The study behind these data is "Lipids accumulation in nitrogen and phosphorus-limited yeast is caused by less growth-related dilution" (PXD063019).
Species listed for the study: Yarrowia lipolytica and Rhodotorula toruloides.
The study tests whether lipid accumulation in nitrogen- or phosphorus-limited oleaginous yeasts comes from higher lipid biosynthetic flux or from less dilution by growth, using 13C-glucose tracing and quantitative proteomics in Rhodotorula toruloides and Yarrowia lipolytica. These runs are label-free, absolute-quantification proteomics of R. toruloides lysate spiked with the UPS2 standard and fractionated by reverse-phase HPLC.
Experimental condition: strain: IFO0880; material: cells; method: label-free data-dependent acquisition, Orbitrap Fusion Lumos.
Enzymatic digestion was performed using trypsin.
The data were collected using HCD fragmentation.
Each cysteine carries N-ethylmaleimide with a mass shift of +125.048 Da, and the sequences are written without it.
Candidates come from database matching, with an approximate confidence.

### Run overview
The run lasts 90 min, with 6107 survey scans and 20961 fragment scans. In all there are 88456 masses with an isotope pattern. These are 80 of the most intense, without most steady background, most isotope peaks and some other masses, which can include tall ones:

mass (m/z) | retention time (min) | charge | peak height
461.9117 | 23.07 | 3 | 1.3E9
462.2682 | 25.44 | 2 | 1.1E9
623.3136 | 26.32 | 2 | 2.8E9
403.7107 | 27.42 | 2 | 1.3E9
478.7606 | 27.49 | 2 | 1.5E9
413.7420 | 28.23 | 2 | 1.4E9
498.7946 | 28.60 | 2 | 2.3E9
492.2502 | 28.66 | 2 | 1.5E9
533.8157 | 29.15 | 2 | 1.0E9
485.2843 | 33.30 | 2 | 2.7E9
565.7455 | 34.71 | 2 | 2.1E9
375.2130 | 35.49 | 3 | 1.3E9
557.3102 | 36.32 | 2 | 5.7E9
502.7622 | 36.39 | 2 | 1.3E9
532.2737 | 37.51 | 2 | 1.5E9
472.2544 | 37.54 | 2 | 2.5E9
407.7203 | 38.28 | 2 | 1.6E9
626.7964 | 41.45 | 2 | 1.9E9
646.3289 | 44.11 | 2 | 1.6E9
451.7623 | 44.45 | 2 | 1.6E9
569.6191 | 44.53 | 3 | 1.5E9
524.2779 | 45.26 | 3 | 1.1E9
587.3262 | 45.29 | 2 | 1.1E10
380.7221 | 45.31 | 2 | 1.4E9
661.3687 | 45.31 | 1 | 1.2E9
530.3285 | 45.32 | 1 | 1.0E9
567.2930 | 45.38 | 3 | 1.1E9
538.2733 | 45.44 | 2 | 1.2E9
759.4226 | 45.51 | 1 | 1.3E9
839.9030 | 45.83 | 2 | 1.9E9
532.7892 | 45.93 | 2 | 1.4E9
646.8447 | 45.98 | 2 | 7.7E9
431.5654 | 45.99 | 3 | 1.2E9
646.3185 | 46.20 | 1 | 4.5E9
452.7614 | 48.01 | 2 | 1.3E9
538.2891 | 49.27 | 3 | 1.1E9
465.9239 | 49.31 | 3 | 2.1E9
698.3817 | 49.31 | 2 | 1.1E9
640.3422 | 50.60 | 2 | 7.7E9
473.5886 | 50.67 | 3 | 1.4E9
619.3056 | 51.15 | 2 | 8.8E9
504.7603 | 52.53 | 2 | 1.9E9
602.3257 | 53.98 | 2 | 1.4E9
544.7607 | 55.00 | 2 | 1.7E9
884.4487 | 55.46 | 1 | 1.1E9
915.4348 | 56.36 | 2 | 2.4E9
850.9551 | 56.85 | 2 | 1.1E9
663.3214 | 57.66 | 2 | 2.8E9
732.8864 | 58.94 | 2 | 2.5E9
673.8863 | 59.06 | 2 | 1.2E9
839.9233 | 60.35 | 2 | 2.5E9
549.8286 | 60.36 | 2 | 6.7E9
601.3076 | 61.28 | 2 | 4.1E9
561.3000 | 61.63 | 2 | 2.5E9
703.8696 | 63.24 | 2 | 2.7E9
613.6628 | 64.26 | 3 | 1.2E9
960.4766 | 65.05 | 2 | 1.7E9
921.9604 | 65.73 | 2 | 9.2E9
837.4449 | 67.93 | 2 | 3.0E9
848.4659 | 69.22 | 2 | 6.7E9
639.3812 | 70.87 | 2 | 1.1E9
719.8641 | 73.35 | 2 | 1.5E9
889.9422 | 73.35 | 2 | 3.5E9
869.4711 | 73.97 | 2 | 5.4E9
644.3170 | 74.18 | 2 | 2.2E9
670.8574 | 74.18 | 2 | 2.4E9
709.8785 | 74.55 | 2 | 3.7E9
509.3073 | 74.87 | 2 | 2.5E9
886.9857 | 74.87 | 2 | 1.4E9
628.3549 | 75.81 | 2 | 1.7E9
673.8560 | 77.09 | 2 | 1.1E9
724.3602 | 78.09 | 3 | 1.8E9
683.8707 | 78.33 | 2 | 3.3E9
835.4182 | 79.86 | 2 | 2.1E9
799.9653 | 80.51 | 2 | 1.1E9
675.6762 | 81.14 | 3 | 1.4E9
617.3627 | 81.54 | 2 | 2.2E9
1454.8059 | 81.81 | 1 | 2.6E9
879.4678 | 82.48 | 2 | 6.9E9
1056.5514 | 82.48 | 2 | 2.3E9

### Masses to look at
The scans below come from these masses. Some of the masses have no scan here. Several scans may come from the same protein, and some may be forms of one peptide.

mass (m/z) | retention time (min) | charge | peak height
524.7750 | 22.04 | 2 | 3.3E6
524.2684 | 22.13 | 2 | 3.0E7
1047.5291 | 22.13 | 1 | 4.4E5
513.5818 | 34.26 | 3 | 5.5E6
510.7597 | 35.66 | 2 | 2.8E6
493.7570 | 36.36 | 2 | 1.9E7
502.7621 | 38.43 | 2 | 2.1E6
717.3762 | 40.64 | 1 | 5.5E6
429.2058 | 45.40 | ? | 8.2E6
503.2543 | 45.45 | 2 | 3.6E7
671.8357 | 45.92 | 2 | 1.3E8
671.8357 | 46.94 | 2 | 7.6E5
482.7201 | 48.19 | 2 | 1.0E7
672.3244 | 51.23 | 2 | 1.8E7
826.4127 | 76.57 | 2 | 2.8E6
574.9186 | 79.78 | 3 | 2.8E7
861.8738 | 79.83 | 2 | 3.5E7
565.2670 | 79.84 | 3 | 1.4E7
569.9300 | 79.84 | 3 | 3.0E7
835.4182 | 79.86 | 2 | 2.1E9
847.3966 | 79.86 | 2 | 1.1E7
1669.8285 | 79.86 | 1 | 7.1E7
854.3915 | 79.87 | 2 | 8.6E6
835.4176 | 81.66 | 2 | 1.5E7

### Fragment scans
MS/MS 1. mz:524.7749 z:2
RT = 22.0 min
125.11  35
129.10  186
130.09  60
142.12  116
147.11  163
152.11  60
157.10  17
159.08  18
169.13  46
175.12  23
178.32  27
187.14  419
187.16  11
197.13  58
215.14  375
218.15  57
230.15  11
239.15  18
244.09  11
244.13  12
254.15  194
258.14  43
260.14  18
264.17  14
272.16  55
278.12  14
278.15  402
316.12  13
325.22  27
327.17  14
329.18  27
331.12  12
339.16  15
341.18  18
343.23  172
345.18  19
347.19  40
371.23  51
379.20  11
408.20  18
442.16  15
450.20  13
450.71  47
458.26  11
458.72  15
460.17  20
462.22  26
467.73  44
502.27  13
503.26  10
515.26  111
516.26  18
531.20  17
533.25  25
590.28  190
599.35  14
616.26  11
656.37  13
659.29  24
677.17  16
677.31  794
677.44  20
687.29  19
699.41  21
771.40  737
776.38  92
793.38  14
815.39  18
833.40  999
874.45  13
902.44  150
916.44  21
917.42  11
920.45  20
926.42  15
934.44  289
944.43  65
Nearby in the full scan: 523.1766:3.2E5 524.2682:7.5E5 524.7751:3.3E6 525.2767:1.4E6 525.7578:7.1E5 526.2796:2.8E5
Possible peptides:
- LTGVSGADEAK isolated at M+1 - 0.90
Source protein: D-lactate dehydrogenase (cytochrome) (AAT19DRAFT_13328, A0A2T0AE67)
Labelled peaks: y9 (833.40), y7 (677.31), a2 (187.14), b2 (215.14), y10 (934.44), b3-H2O (254.15), y6 (590.28), y1-H2O (129.10), a4 (343.23), y1 (147.11), prec-H2O^2+ (515.26), y8 (776.38), y1-NH3 (130.09), b2-H2O (197.13), y2 (218.15), b3 (272.16), b4 (371.23), y10^2+ (467.73), internal-TGV (258.14), y3 (347.19), y3-H2O (329.18), y4 (462.22), y5 (533.25), y7-H2O (659.29), y10-H2O (916.44), internal-TGVS (345.18), internal-TG (159.08), y9-H2O^2+ (408.20), y9-H2O (815.39), internal-GV (157.10), y7^2+ (339.16), y10-H2O^2+ (458.72), internal-ADE (316.12), internal-GVS (244.13), internal-SGAD (331.12), y10-NH3 (917.42), internal-GAD (244.09), b5 (458.26)

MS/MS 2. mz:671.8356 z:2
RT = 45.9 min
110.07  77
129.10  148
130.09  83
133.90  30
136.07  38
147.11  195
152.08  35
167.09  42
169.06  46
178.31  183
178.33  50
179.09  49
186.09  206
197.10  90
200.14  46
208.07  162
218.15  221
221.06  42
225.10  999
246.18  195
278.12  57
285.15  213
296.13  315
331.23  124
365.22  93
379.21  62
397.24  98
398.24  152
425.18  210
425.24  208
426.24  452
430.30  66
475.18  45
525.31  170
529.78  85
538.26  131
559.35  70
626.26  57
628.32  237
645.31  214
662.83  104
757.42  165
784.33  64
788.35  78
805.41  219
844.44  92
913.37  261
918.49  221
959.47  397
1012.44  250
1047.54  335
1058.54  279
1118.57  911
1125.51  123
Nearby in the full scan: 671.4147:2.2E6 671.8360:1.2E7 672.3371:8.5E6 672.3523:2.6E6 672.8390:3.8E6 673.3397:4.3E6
Possible peptides:
- SHAEIMDEVIAK - 0.99
Source protein: RHTO0S02e12904g1_1 (RHTO0S_02e12904g, A0A061AI75)
Labelled peaks: b2 (225.10), y10 (1118.57), y9 (1047.54), b3 (296.13), b8 (913.37), b9 (1012.44), y11^2+ (628.32), y8 (918.49), y2 (218.15), y7 (805.41), b4 (425.18), y1 (147.11), y1-H2O (129.10), b5 (538.26), y3 (331.23), b10 (1125.51), prec-H2O^2+ (662.83), a2 (197.10), y1-NH3 (130.09), imm. H (110.07), y5 (559.35), y4 (430.30), b7 (784.33), b3-H2O (278.12), y2-H2O (200.14), internal-MDEV (475.18)

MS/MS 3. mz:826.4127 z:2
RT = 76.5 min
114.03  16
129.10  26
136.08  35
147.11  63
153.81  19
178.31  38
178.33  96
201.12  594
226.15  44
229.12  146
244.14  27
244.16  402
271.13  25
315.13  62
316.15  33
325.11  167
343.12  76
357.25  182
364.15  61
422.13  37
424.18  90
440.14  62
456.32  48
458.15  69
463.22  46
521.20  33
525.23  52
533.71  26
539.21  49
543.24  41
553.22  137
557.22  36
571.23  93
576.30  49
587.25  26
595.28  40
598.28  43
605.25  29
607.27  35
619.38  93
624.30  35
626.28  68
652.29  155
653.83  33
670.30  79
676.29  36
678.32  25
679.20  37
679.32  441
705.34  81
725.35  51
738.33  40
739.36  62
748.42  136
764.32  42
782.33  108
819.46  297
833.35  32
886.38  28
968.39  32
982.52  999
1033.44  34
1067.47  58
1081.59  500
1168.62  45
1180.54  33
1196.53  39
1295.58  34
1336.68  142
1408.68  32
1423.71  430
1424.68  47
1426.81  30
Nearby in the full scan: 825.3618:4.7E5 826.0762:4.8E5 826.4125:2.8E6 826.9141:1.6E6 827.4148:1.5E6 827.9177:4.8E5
Possible peptides:
- DLSD[-18.0106]ASVYAEYVLPK - 0.85
Source protein: 40S ribosomal protein S26 (FGENESH: predicted gene_6.258, A0A0K3CG32)
Labelled peaks: y8 (982.52), a2 (201.12), y9 (1081.59), y13 (1423.71), y2 (244.16), y7 (819.46), y3 (357.25), b7-H2O (652.29), b2 (229.12), y12 (1336.68), b6-H2O (553.22), y6 (748.42), b6 (571.23), y5 (619.38), b7 (670.30), internal-SD[-18.0106]AS (343.12), y1 (147.11), internal-YAE (364.15), y10-NH3^2+ (576.30), y4 (456.32), internal-VYAE (463.22), y10 (1168.62), y2-H2O (226.15), a6 (543.24), imm. Y (136.08), b12 (1295.58), b10 (1033.44), b3 (316.15), y1-H2O (129.10)

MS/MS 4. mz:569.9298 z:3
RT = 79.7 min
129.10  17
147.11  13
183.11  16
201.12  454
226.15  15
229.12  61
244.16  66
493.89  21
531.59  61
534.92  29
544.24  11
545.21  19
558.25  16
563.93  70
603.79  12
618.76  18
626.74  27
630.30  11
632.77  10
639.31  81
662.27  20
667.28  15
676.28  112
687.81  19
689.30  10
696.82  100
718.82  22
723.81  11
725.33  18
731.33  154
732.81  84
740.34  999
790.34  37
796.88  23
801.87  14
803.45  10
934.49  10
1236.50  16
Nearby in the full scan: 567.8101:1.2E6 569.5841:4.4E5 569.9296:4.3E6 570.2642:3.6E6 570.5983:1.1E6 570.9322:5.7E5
Relative to scan 3, the neutral mass is about 55.96 Da heavier. The peaks in common include that scan's b2, y1 and y2.
Possible peptides:
- DLSDASVYAEYVLPK and a calcium ion in place of two protons (+37.947 Da), position not fixed by the fragments - 0.90
Source protein: 40S ribosomal protein S26 (FGENESH: predicted gene_6.258, A0A0K3CG32)
Labelled peaks: y13^2+ (740.34), a2 (201.12), y13-H2O^2+ (731.33), y12^2+ (696.82), y11^2+ (639.31), prec-H2O^3+ (563.93), y2 (244.16), y14^3+ (531.59), b2 (229.12), y14^2+ (796.88), y13^3+ (493.89), y12-H2O^2+ (687.81), y1-H2O (129.10), y2-H2O (226.15), y1 (147.11), y10^2+ (603.79), y11-H2O^2+ (630.30)

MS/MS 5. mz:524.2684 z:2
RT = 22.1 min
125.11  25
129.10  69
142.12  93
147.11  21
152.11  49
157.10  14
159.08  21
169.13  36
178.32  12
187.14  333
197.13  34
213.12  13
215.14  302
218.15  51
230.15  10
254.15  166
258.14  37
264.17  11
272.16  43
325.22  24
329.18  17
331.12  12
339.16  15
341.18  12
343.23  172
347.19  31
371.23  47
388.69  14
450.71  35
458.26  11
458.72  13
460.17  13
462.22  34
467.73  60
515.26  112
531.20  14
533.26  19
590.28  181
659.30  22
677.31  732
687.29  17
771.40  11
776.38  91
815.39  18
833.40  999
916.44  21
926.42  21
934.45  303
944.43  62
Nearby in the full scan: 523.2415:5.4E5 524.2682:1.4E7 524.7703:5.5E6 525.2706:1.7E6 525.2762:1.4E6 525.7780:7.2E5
Possible peptides:
- LTGVSGADEAK - 0.99
Source protein: D-lactate dehydrogenase (cytochrome) (AAT19DRAFT_13328, A0A2T0AE67)
Labelled peaks: y9 (833.40), y7 (677.31), a2 (187.14), y10 (934.45), b2 (215.14), y6 (590.28), a4 (343.23), b3-H2O (254.15), prec-H2O^2+ (515.26), y8 (776.38), y1-H2O (129.10), y10^2+ (467.73), y2 (218.15), b4 (371.23), b3 (272.16), internal-TGV (258.14), y4 (462.22), b2-H2O (197.13), y3 (347.19), y7-H2O (659.30), internal-TG (159.08), y10-H2O (916.44), y1 (147.11), y5 (533.26), y9-H2O (815.39), y3-H2O (329.18), y7^2+ (339.16), y8^2+ (388.69), internal-GV (157.10), y10-H2O^2+ (458.72), internal-SGAD (331.12), b5 (458.26)

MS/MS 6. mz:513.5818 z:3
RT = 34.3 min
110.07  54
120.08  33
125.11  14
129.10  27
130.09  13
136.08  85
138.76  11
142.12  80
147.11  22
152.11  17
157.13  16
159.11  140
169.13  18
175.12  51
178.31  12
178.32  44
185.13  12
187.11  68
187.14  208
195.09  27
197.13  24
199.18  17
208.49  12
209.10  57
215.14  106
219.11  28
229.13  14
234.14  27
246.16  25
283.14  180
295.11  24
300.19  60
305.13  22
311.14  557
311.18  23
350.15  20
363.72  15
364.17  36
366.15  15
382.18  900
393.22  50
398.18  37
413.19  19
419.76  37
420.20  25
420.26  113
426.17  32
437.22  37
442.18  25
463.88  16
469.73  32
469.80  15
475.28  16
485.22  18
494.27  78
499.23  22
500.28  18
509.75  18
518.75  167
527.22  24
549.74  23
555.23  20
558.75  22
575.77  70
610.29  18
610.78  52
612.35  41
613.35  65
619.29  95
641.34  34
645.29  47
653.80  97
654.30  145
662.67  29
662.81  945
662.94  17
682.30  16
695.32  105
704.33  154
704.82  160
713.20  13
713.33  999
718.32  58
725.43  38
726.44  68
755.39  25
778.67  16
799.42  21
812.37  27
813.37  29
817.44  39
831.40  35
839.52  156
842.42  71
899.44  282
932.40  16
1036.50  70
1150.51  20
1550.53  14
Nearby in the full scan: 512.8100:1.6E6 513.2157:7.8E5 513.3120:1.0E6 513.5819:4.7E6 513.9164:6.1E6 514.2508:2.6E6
Possible peptides:
- ITSSNHGSNFTFAR - 0.99
Source protein: D-lactate dehydrogenase (cytochrome) (AAT19DRAFT_13328, A0A2T0AE67)
Labelled peaks: y13^2+ (713.33), y12^2+ (662.81), y8 (899.44), a2 (187.14), y9^2+ (518.75), y13-NH3^2+ (704.82), y13-H2O^2+ (704.33), y12-NH3^2+ (654.30), b2 (215.14), y12-H2O^2+ (653.80), y11^2+ (619.29), y4 (494.27), y7 (842.42), y10^2+ (575.77), y9 (1036.50), imm. H (110.07), y11-NH3^2+ (610.78), y1 (175.12), y3 (393.22), y5 (641.34), imm. F (120.08), internal-FA (219.11), internal-HG (195.09), y2 (246.16), y6 (755.39), b2-H2O (197.13), y11-H2O^2+ (610.29), y9-H2O^2+ (509.75), y2-NH3 (229.13)

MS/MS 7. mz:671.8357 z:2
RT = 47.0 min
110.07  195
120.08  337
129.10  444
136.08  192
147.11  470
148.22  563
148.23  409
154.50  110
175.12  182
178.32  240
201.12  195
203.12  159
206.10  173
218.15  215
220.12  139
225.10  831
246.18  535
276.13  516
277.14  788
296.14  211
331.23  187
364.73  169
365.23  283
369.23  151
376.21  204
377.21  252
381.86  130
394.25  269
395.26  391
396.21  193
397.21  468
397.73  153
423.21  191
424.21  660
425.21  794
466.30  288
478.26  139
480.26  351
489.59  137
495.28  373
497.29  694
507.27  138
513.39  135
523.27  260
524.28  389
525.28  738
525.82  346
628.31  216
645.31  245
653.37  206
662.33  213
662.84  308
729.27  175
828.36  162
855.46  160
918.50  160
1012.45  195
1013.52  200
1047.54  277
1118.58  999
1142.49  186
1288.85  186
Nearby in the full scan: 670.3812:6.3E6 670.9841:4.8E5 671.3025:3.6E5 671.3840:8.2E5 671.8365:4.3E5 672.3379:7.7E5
The same precursor as scan 2. Recurring here: that scan's b3, b9, y1, y2, y3, y8, y9 and y10.
Possible peptides:
- SHAEIMDEVIAK - 0.99
Source protein: RHTO0S02e12904g1_1 (RHTO0S_02e12904g, A0A061AI75)
Labelled peaks: y10 (1118.58), b2 (225.10), y1 (147.11), y1-H2O (129.10), y9^2+ (524.28), prec-H2O^2+ (662.84), y9 (1047.54), y2 (218.15), b3 (296.14), imm. H (110.07), y2-NH3 (201.12), b9 (1012.45), y3 (331.23), y8 (918.50)

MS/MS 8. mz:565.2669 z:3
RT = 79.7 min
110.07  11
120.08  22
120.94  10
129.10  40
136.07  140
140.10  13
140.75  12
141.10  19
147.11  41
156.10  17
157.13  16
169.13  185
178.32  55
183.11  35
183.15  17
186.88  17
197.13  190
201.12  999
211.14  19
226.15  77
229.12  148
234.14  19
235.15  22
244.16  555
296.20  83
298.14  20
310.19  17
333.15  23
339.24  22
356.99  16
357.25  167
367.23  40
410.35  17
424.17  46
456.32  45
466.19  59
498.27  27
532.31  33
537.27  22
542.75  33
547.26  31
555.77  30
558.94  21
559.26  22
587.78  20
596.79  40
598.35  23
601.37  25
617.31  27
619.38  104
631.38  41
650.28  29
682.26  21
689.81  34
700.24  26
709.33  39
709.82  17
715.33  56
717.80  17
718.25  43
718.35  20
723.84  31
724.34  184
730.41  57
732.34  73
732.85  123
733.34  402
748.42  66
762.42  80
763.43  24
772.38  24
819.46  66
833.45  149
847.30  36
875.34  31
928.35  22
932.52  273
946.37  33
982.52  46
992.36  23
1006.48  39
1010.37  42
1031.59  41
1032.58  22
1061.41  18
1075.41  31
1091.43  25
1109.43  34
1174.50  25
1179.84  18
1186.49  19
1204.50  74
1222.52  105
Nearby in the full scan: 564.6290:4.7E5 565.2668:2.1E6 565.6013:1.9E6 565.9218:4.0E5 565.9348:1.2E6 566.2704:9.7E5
Relative to scan 4, this peptide measures about 13.99 Da lighter. Shared peaks include scan 4's b2, y1 and y2. Moved by the same mass, divided by the ion's charge: scan 4's y13^2+ to 733.34.
Possible peptides:
- DLSDASVYAEYVLPK and an aluminium ion in place of three protons (+23.958 Da), position not fixed by the fragments - 0.90
Source protein: 40S ribosomal protein S26 (FGENESH: predicted gene_6.258, A0A0K3CG32)
Labelled peaks: a2 (201.12), y2 (244.16), y13^2+ (733.34), y13-H2O^2+ (724.34), y3 (357.25), b2 (229.12), imm. Y (136.07), y5 (619.38), y2-H2O (226.15), y6 (748.42), y7 (819.46), y6-H2O (730.41), y8 (982.52), y4 (456.32), y1 (147.11), y1-H2O (129.10), b9 (946.37), b10 (1075.41), b8 (875.34), y3-H2O (339.24), b9-H2O (928.35), prec-H2O^3+ (559.26), b3-H2O (298.14), internal-LP (211.14), internal-LP-CO (183.15), y5^2+ (310.19)

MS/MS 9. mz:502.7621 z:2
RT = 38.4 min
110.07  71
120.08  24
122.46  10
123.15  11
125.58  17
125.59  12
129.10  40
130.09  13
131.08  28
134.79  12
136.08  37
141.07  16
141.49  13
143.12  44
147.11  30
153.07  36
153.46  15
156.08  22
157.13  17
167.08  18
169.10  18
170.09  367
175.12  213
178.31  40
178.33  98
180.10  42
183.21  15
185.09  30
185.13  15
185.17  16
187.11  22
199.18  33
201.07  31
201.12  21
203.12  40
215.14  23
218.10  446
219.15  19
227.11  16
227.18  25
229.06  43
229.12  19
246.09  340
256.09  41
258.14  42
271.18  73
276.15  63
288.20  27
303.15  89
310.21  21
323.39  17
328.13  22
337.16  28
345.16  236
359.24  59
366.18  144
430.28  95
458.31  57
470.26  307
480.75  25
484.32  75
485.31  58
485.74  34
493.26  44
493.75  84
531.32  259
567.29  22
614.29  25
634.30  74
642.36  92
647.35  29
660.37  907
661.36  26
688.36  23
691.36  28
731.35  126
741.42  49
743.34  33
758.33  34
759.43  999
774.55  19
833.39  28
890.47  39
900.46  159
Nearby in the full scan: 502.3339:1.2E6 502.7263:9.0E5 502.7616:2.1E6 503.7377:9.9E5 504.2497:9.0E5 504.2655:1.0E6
Possible peptides:
- NMVETAAIR - 0.99
Source protein: 40S ribosomal protein S26 (FGENESH: predicted gene_6.258, A0A0K3CG32)
Labelled peaks: y7 (759.43), y6 (660.37), a2 (218.10), b2 (246.09), y5 (531.32), b3 (345.16), y1 (175.12), y4 (430.28), y6-H2O (642.36), y2-NH3 (271.18), y3 (359.24), y7-H2O (741.42), b2-NH3 (229.06), y8 (890.47), y2 (288.20), b3-NH3 (328.13), internal-VE-CO (201.12), internal-VE (229.12), internal-AI-CO (157.13), internal-AI (185.13)

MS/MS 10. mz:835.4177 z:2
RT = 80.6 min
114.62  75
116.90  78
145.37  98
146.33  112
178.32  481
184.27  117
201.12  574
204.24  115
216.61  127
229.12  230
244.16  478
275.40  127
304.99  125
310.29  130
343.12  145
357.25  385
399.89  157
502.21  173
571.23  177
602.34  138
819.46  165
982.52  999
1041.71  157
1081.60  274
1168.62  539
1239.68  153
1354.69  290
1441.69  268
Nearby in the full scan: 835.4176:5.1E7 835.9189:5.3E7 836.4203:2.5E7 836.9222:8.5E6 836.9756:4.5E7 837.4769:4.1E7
Relative to scan 3, the neutral mass is about 18.01 Da heavier. Recurring here: that scan's b2, y2, y3, y7, y8 and y10. Moved by the same mass: that scan's y12 to 1354.69.
Possible peptides:
- DLSDASVYAEYVLPK - 0.99
Source protein: 40S ribosomal protein S26 (FGENESH: predicted gene_6.258, A0A0K3CG32)
Labelled peaks: y8 (982.52), a2 (201.12), y10 (1168.62), y2 (244.16), y3 (357.25), y12 (1354.69), b2 (229.12), b6-H2O (571.23), b5 (502.21), y7 (819.46)

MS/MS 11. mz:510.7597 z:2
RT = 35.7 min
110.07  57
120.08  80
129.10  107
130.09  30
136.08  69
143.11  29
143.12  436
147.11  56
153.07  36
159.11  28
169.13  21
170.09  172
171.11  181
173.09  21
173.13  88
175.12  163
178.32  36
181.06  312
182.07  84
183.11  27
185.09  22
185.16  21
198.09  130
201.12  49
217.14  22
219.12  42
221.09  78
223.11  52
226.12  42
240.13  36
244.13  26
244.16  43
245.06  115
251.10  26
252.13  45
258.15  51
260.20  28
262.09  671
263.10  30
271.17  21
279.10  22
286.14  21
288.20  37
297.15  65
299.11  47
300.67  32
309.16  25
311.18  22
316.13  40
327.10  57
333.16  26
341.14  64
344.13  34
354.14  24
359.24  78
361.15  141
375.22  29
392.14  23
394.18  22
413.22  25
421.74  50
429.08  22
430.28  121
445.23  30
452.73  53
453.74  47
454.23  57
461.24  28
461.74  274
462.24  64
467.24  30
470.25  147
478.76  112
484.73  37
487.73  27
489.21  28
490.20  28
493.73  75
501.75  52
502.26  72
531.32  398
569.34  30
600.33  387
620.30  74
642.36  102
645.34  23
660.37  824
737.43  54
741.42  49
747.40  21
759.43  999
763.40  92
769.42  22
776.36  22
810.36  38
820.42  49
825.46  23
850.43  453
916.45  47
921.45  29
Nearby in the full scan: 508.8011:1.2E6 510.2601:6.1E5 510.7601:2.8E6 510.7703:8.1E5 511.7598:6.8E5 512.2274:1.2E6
Relative to scan 9, the neutral mass is about 16.00 Da heavier. Shared peaks include scan 9's y1, y2, y3, y4, y5, y6 and y7. Moved by the same mass: scan 9's b2 to 262.09, b3 to 361.15.
Possible peptides:
- NM[+15.9949]VETAAIR - 0.99
Source protein: 40S ribosomal protein S26 (FGENESH: predicted gene_6.258, A0A0K3CG32)
Labelled peaks: y7 (759.43), y6 (660.37), b2 (262.09), y5 (531.32), y1 (175.12), b3 (361.15), b2-CH4SO (198.09), y4 (430.28), b2-NH3 (245.06), prec-CH4SO^2+ (478.76), y6-H2O (642.36), y3 (359.24), b3-CH4SO (297.15), prec-H2O^2+ (501.75), y8-CH4SO^2+ (421.74), y7-H2O (741.42), y8^2+ (453.74), internal-TAA-H2O (226.12), y2 (288.20), b3-NH3 (344.13), y8-NH3^2+ (445.23), b4 (490.20), internal-TAA (244.13), a3 (333.16), internal-TA (173.09), y2-NH3 (271.17)

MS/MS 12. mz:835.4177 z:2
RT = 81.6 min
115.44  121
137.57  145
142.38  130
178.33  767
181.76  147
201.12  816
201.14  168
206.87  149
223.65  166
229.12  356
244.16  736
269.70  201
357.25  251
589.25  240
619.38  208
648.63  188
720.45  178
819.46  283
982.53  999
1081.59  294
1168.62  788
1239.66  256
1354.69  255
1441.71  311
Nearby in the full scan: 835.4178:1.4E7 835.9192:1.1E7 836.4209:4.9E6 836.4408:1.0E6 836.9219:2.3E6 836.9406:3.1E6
Same precursor as scan 10. Shared peaks include that scan's b2, y2, y3, y7, y8, y10 and y12.
Possible peptides:
- DLSDASVYAEYVLPK - 0.99
Source protein: 40S ribosomal protein S26 (FGENESH: predicted gene_6.258, A0A0K3CG32)
Labelled peaks: y8 (982.53), a2 (201.12), y10 (1168.62), y2 (244.16), b2 (229.12), y13 (1441.71), y9 (1081.59), y7 (819.46), y11 (1239.66), y12 (1354.69), y3 (357.25), b6 (589.25), y5 (619.38)

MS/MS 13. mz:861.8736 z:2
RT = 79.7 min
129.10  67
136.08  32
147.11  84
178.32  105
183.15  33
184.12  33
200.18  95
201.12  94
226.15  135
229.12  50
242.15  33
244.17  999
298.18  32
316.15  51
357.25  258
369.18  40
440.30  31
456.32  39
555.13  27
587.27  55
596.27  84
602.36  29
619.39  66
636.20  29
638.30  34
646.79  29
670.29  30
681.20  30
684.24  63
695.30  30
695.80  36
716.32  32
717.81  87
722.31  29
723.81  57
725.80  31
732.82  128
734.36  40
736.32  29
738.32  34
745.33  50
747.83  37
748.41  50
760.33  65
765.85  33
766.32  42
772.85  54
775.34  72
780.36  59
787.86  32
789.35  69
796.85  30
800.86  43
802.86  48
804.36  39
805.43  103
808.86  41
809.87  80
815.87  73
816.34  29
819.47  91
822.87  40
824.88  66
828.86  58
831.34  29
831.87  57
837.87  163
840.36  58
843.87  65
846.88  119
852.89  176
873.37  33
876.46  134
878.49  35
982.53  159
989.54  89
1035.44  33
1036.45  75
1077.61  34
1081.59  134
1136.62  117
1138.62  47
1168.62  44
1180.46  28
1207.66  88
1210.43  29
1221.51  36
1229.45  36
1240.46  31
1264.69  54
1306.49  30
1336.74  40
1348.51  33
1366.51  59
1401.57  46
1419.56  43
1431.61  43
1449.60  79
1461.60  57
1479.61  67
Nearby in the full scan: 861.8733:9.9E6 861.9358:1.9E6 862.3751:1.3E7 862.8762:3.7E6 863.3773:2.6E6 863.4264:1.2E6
Relative to scan 10, the neutral mass is about 52.91 Da heavier. Recurring here: that scan's b2, y2, y3, y7, y8 and y10. Shifted by that mass: scan 10's b5 to 555.13.
Possible peptides:
- DLSDASVYAEYVLPK + an iron(III) ion in place of three protons (+52.911 Da) (site open) - 0.90
Source protein: 40S ribosomal protein S26 (FGENESH: predicted gene_6.258, A0A0K3CG32)
Labelled peaks: y2 (244.17), y3 (357.25), prec-H2O^2+ (852.89), y8 (982.53), y2-H2O (226.15), y9 (1081.59), a2 (201.12), y7 (819.47), y1 (147.11), b13 (1479.61), y1-H2O (129.10), y5 (619.39), b12 (1366.51), b13-H2O (1461.60), b3 (316.15), b2 (229.12), y6 (748.41), y10 (1168.62), y14^2+ (804.36), y4 (456.32), y13^2+ (747.83), y12-NH3^2+ (695.80), b12-H2O (1348.51), imm. Y (136.08), y12-H2O^2+ (695.30), y5-NH3 (602.36), b5 (555.13)

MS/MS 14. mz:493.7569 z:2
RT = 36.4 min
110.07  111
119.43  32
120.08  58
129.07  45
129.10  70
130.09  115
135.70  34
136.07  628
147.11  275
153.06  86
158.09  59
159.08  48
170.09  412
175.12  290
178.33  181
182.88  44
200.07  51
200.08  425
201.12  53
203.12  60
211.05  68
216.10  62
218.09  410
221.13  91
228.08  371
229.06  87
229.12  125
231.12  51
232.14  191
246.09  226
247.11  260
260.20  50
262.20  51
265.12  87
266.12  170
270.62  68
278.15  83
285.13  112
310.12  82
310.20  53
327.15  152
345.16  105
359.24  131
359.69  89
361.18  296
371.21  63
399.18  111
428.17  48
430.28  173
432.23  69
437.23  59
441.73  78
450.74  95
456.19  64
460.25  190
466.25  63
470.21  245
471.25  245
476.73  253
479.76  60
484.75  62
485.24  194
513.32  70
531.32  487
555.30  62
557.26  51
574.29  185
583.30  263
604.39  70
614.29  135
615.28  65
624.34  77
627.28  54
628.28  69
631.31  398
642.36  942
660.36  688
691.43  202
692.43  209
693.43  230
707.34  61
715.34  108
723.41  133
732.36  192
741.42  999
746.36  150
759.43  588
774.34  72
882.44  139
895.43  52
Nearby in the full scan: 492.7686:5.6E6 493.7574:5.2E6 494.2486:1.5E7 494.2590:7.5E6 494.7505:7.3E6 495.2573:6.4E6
Against scan 9, the neutral mass is about 18.01 Da lighter. The peaks in common include that scan's b2, b3, y1, y3, y4 and y5. Moved by the same mass: that scan's y6 to 642.36, y7 to 741.42.
Possible peptides:
- NMVE[-18.0106]TAAIR - 0.85
Source protein: 40S ribosomal protein S26 (FGENESH: predicted gene_6.258, A0A0K3CG32)
Labelled peaks: y7 (741.42), y6 (642.36), y5 (531.32), a2 (218.09), b2-H2O (228.08), y1 (175.12), b2 (246.09), prec-NH3^2+ (485.24), y4 (430.28), b3-H2O (327.15), y7-H2O (723.41), y3 (359.24), b3 (345.16), b2-NH3 (229.06), y6-H2O (624.34), y5-H2O (513.32), b6 (628.28), b4 (456.19), y7^2+ (371.21), prec-H2O^2+ (484.75), y1-NH3 (158.09)

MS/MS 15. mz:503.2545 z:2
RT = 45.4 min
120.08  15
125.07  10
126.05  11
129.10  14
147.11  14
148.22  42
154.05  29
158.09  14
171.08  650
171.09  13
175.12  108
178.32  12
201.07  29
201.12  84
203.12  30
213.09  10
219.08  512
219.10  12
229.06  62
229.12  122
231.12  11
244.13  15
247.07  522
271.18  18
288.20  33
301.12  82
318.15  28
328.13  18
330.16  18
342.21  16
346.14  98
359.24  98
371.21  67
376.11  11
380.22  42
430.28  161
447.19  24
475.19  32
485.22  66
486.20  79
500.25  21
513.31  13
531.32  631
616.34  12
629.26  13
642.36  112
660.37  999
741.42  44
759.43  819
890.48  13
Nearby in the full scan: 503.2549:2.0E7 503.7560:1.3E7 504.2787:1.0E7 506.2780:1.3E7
Compared with scan 9, this peptide measures about 0.98 Da heavier. Shared peaks include scan 9's y1, y2, y3, y4, y5, y6, y7 and y8. Shifted by that mass: scan 9's b2 to 247.07, b3 to 346.14.
Possible peptides:
- N[+0.9840]MVETAAIR - 0.99
Source protein: 40S ribosomal protein S26 (FGENESH: predicted gene_6.258, A0A0K3CG32)
Labelled peaks: y6 (660.37), y7 (759.43), y5 (531.32), b2 (247.07), a2 (219.08), y4 (430.28), internal-VE (229.12), y6-H2O (642.36), y1 (175.12), y3 (359.24), b3 (346.14), internal-VE-CO (201.12), y7-H2O^2+ (371.21), b2-H2O (229.06), y7-H2O (741.42), y7^2+ (380.22), y2 (288.20), b4 (475.19), internal-MV-CO (203.12), a3 (318.15), a4 (447.19), internal-VET (330.16), b3-H2O (328.13), y2-NH3 (271.18), y3-NH3 (342.21), internal-TAA (244.13), y1-NH3 (158.09), y8 (890.48), y5-H2O (513.31), b6-H2O (629.26), internal-MV (231.12)

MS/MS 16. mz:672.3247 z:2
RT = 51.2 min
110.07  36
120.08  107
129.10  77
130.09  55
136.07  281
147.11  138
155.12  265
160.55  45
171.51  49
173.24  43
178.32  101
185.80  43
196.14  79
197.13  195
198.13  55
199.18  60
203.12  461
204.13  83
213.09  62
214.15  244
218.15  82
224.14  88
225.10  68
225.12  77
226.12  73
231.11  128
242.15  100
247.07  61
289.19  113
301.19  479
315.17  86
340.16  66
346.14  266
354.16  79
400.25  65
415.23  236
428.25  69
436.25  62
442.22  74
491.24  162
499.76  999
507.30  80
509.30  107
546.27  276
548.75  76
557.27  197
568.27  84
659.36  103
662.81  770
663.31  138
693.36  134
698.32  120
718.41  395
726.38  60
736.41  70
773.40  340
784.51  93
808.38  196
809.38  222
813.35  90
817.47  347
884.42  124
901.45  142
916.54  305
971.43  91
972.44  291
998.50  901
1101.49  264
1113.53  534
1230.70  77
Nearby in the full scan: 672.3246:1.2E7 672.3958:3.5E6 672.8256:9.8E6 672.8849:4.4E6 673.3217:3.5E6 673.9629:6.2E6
Possible peptides:
- VMDPQNIMNPGK - 0.99
Source protein: D-lactate dehydrogenase (cytochrome) (AAT19DRAFT_13328, A0A2T0AE67)
Labelled peaks: y9^2+ (499.76), y9 (998.50), y10 (1113.53), y3 (301.19), a2 (203.12), y7 (773.40), y5 (546.27), b3 (346.14), y4 (415.23), y10^2+ (557.27), y9-NH3^2+ (491.24), y8 (901.45), y1 (147.11), b2 (231.11), internal-PQNIMN (698.32), y2 (204.13), y1-H2O (129.10), y10-NH3^2+ (548.75), internal-PQ (226.12), internal-PQN (340.16), internal-DP (213.09), internal-MD (247.07), y1-NH3 (130.09)
Likely also present: IGTGVVVGAGSVVTK (2+, m/z 672.40): y8 (718.41), y9 (817.47), y10 (916.54), y14 (1230.70)

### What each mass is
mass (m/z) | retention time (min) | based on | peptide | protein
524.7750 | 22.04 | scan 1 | LTGVSGADEAK isolated at M+1 | D-lactate dehydrogenase (cytochrome) (A0A2T0AE67)
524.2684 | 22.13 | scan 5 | LTGVSGADEAK | D-lactate dehydrogenase (cytochrome) (A0A2T0AE67)
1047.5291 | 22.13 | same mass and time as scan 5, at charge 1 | LTGVSGADEAK | D-lactate dehydrogenase (cytochrome) (A0A2T0AE67)
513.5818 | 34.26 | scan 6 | ITSSNHGSNFTFAR | D-lactate dehydrogenase (cytochrome) (A0A2T0AE67)
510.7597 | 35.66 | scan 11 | NM[+15.9949]VETAAIR | 40S ribosomal protein S26 (A0A0K3CG32)
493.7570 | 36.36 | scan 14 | NMVE[-18.0106]TAAIR | 40S ribosomal protein S26 (A0A0K3CG32)
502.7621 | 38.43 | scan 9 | NMVETAAIR | 40S ribosomal protein S26 (A0A0K3CG32)
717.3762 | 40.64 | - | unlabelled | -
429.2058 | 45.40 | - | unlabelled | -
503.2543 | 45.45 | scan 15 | N[+0.9840]MVETAAIR | 40S ribosomal protein S26 (A0A0K3CG32)
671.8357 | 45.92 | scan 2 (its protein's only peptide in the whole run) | SHAEIMDEVIAK | RHTO0S02e12904g1_1 (A0A061AI75) (rests on one peptide)
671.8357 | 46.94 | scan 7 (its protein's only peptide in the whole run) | SHAEIMDEVIAK | RHTO0S02e12904g1_1 (A0A061AI75) (rests on one peptide)
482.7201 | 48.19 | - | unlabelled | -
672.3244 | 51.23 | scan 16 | VMDPQNIMNPGK | D-lactate dehydrogenase (cytochrome) (A0A2T0AE67)
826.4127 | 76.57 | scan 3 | DLSD[-18.0106]ASVYAEYVLPK | 40S ribosomal protein S26 (A0A0K3CG32)
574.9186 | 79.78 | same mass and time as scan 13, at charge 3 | DLSDASVYAEYVLPK, carrying an iron(III) ion in place of three protons (+52.911 Da) at an undetermined site | 40S ribosomal protein S26 (A0A0K3CG32)
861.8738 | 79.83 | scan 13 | DLSDASVYAEYVLPK with an iron(III) ion in place of three protons (+52.911 Da) (unlocalised) | 40S ribosomal protein S26 (A0A0K3CG32)
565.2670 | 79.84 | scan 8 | DLSDASVYAEYVLPK with an aluminium ion in place of three protons (+23.958 Da); the site is not settled | 40S ribosomal protein S26 (A0A0K3CG32)
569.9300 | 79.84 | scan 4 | DLSDASVYAEYVLPK plus a calcium ion in place of two protons (+37.947 Da), site not determined | 40S ribosomal protein S26 (A0A0K3CG32)
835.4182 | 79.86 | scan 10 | DLSDASVYAEYVLPK | 40S ribosomal protein S26 (A0A0K3CG32)
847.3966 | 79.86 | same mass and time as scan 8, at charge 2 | DLSDASVYAEYVLPK plus an aluminium ion in place of three protons (+23.958 Da), site not determined | 40S ribosomal protein S26 (A0A0K3CG32)
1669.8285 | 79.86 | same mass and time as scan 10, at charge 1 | DLSDASVYAEYVLPK | 40S ribosomal protein S26 (A0A0K3CG32)
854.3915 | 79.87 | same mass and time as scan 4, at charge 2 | DLSDASVYAEYVLPK, carrying a calcium ion in place of two protons (+37.947 Da) at an undetermined site | 40S ribosomal protein S26 (A0A0K3CG32)
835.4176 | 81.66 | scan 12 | DLSDASVYAEYVLPK | 40S ribosomal protein S26 (A0A0K3CG32)

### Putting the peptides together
- Scans 1, 5, 6 and 16: 3 peptides of D-lactate dehydrogenase (cytochrome) (AAT19DRAFT_13328, A0A2T0AE67). These scans cover residues 77-87, 424-437 and 571-582 of its 593 residues.
- Scans 3, 4, 8, 9, 10, 11, 12, 13, 14 and 15: 2 peptides of 40S ribosomal protein S26 (FGENESH: predicted gene_6.258, A0A0K3CG32). These scans cover residues 84-107 of its 164 residues.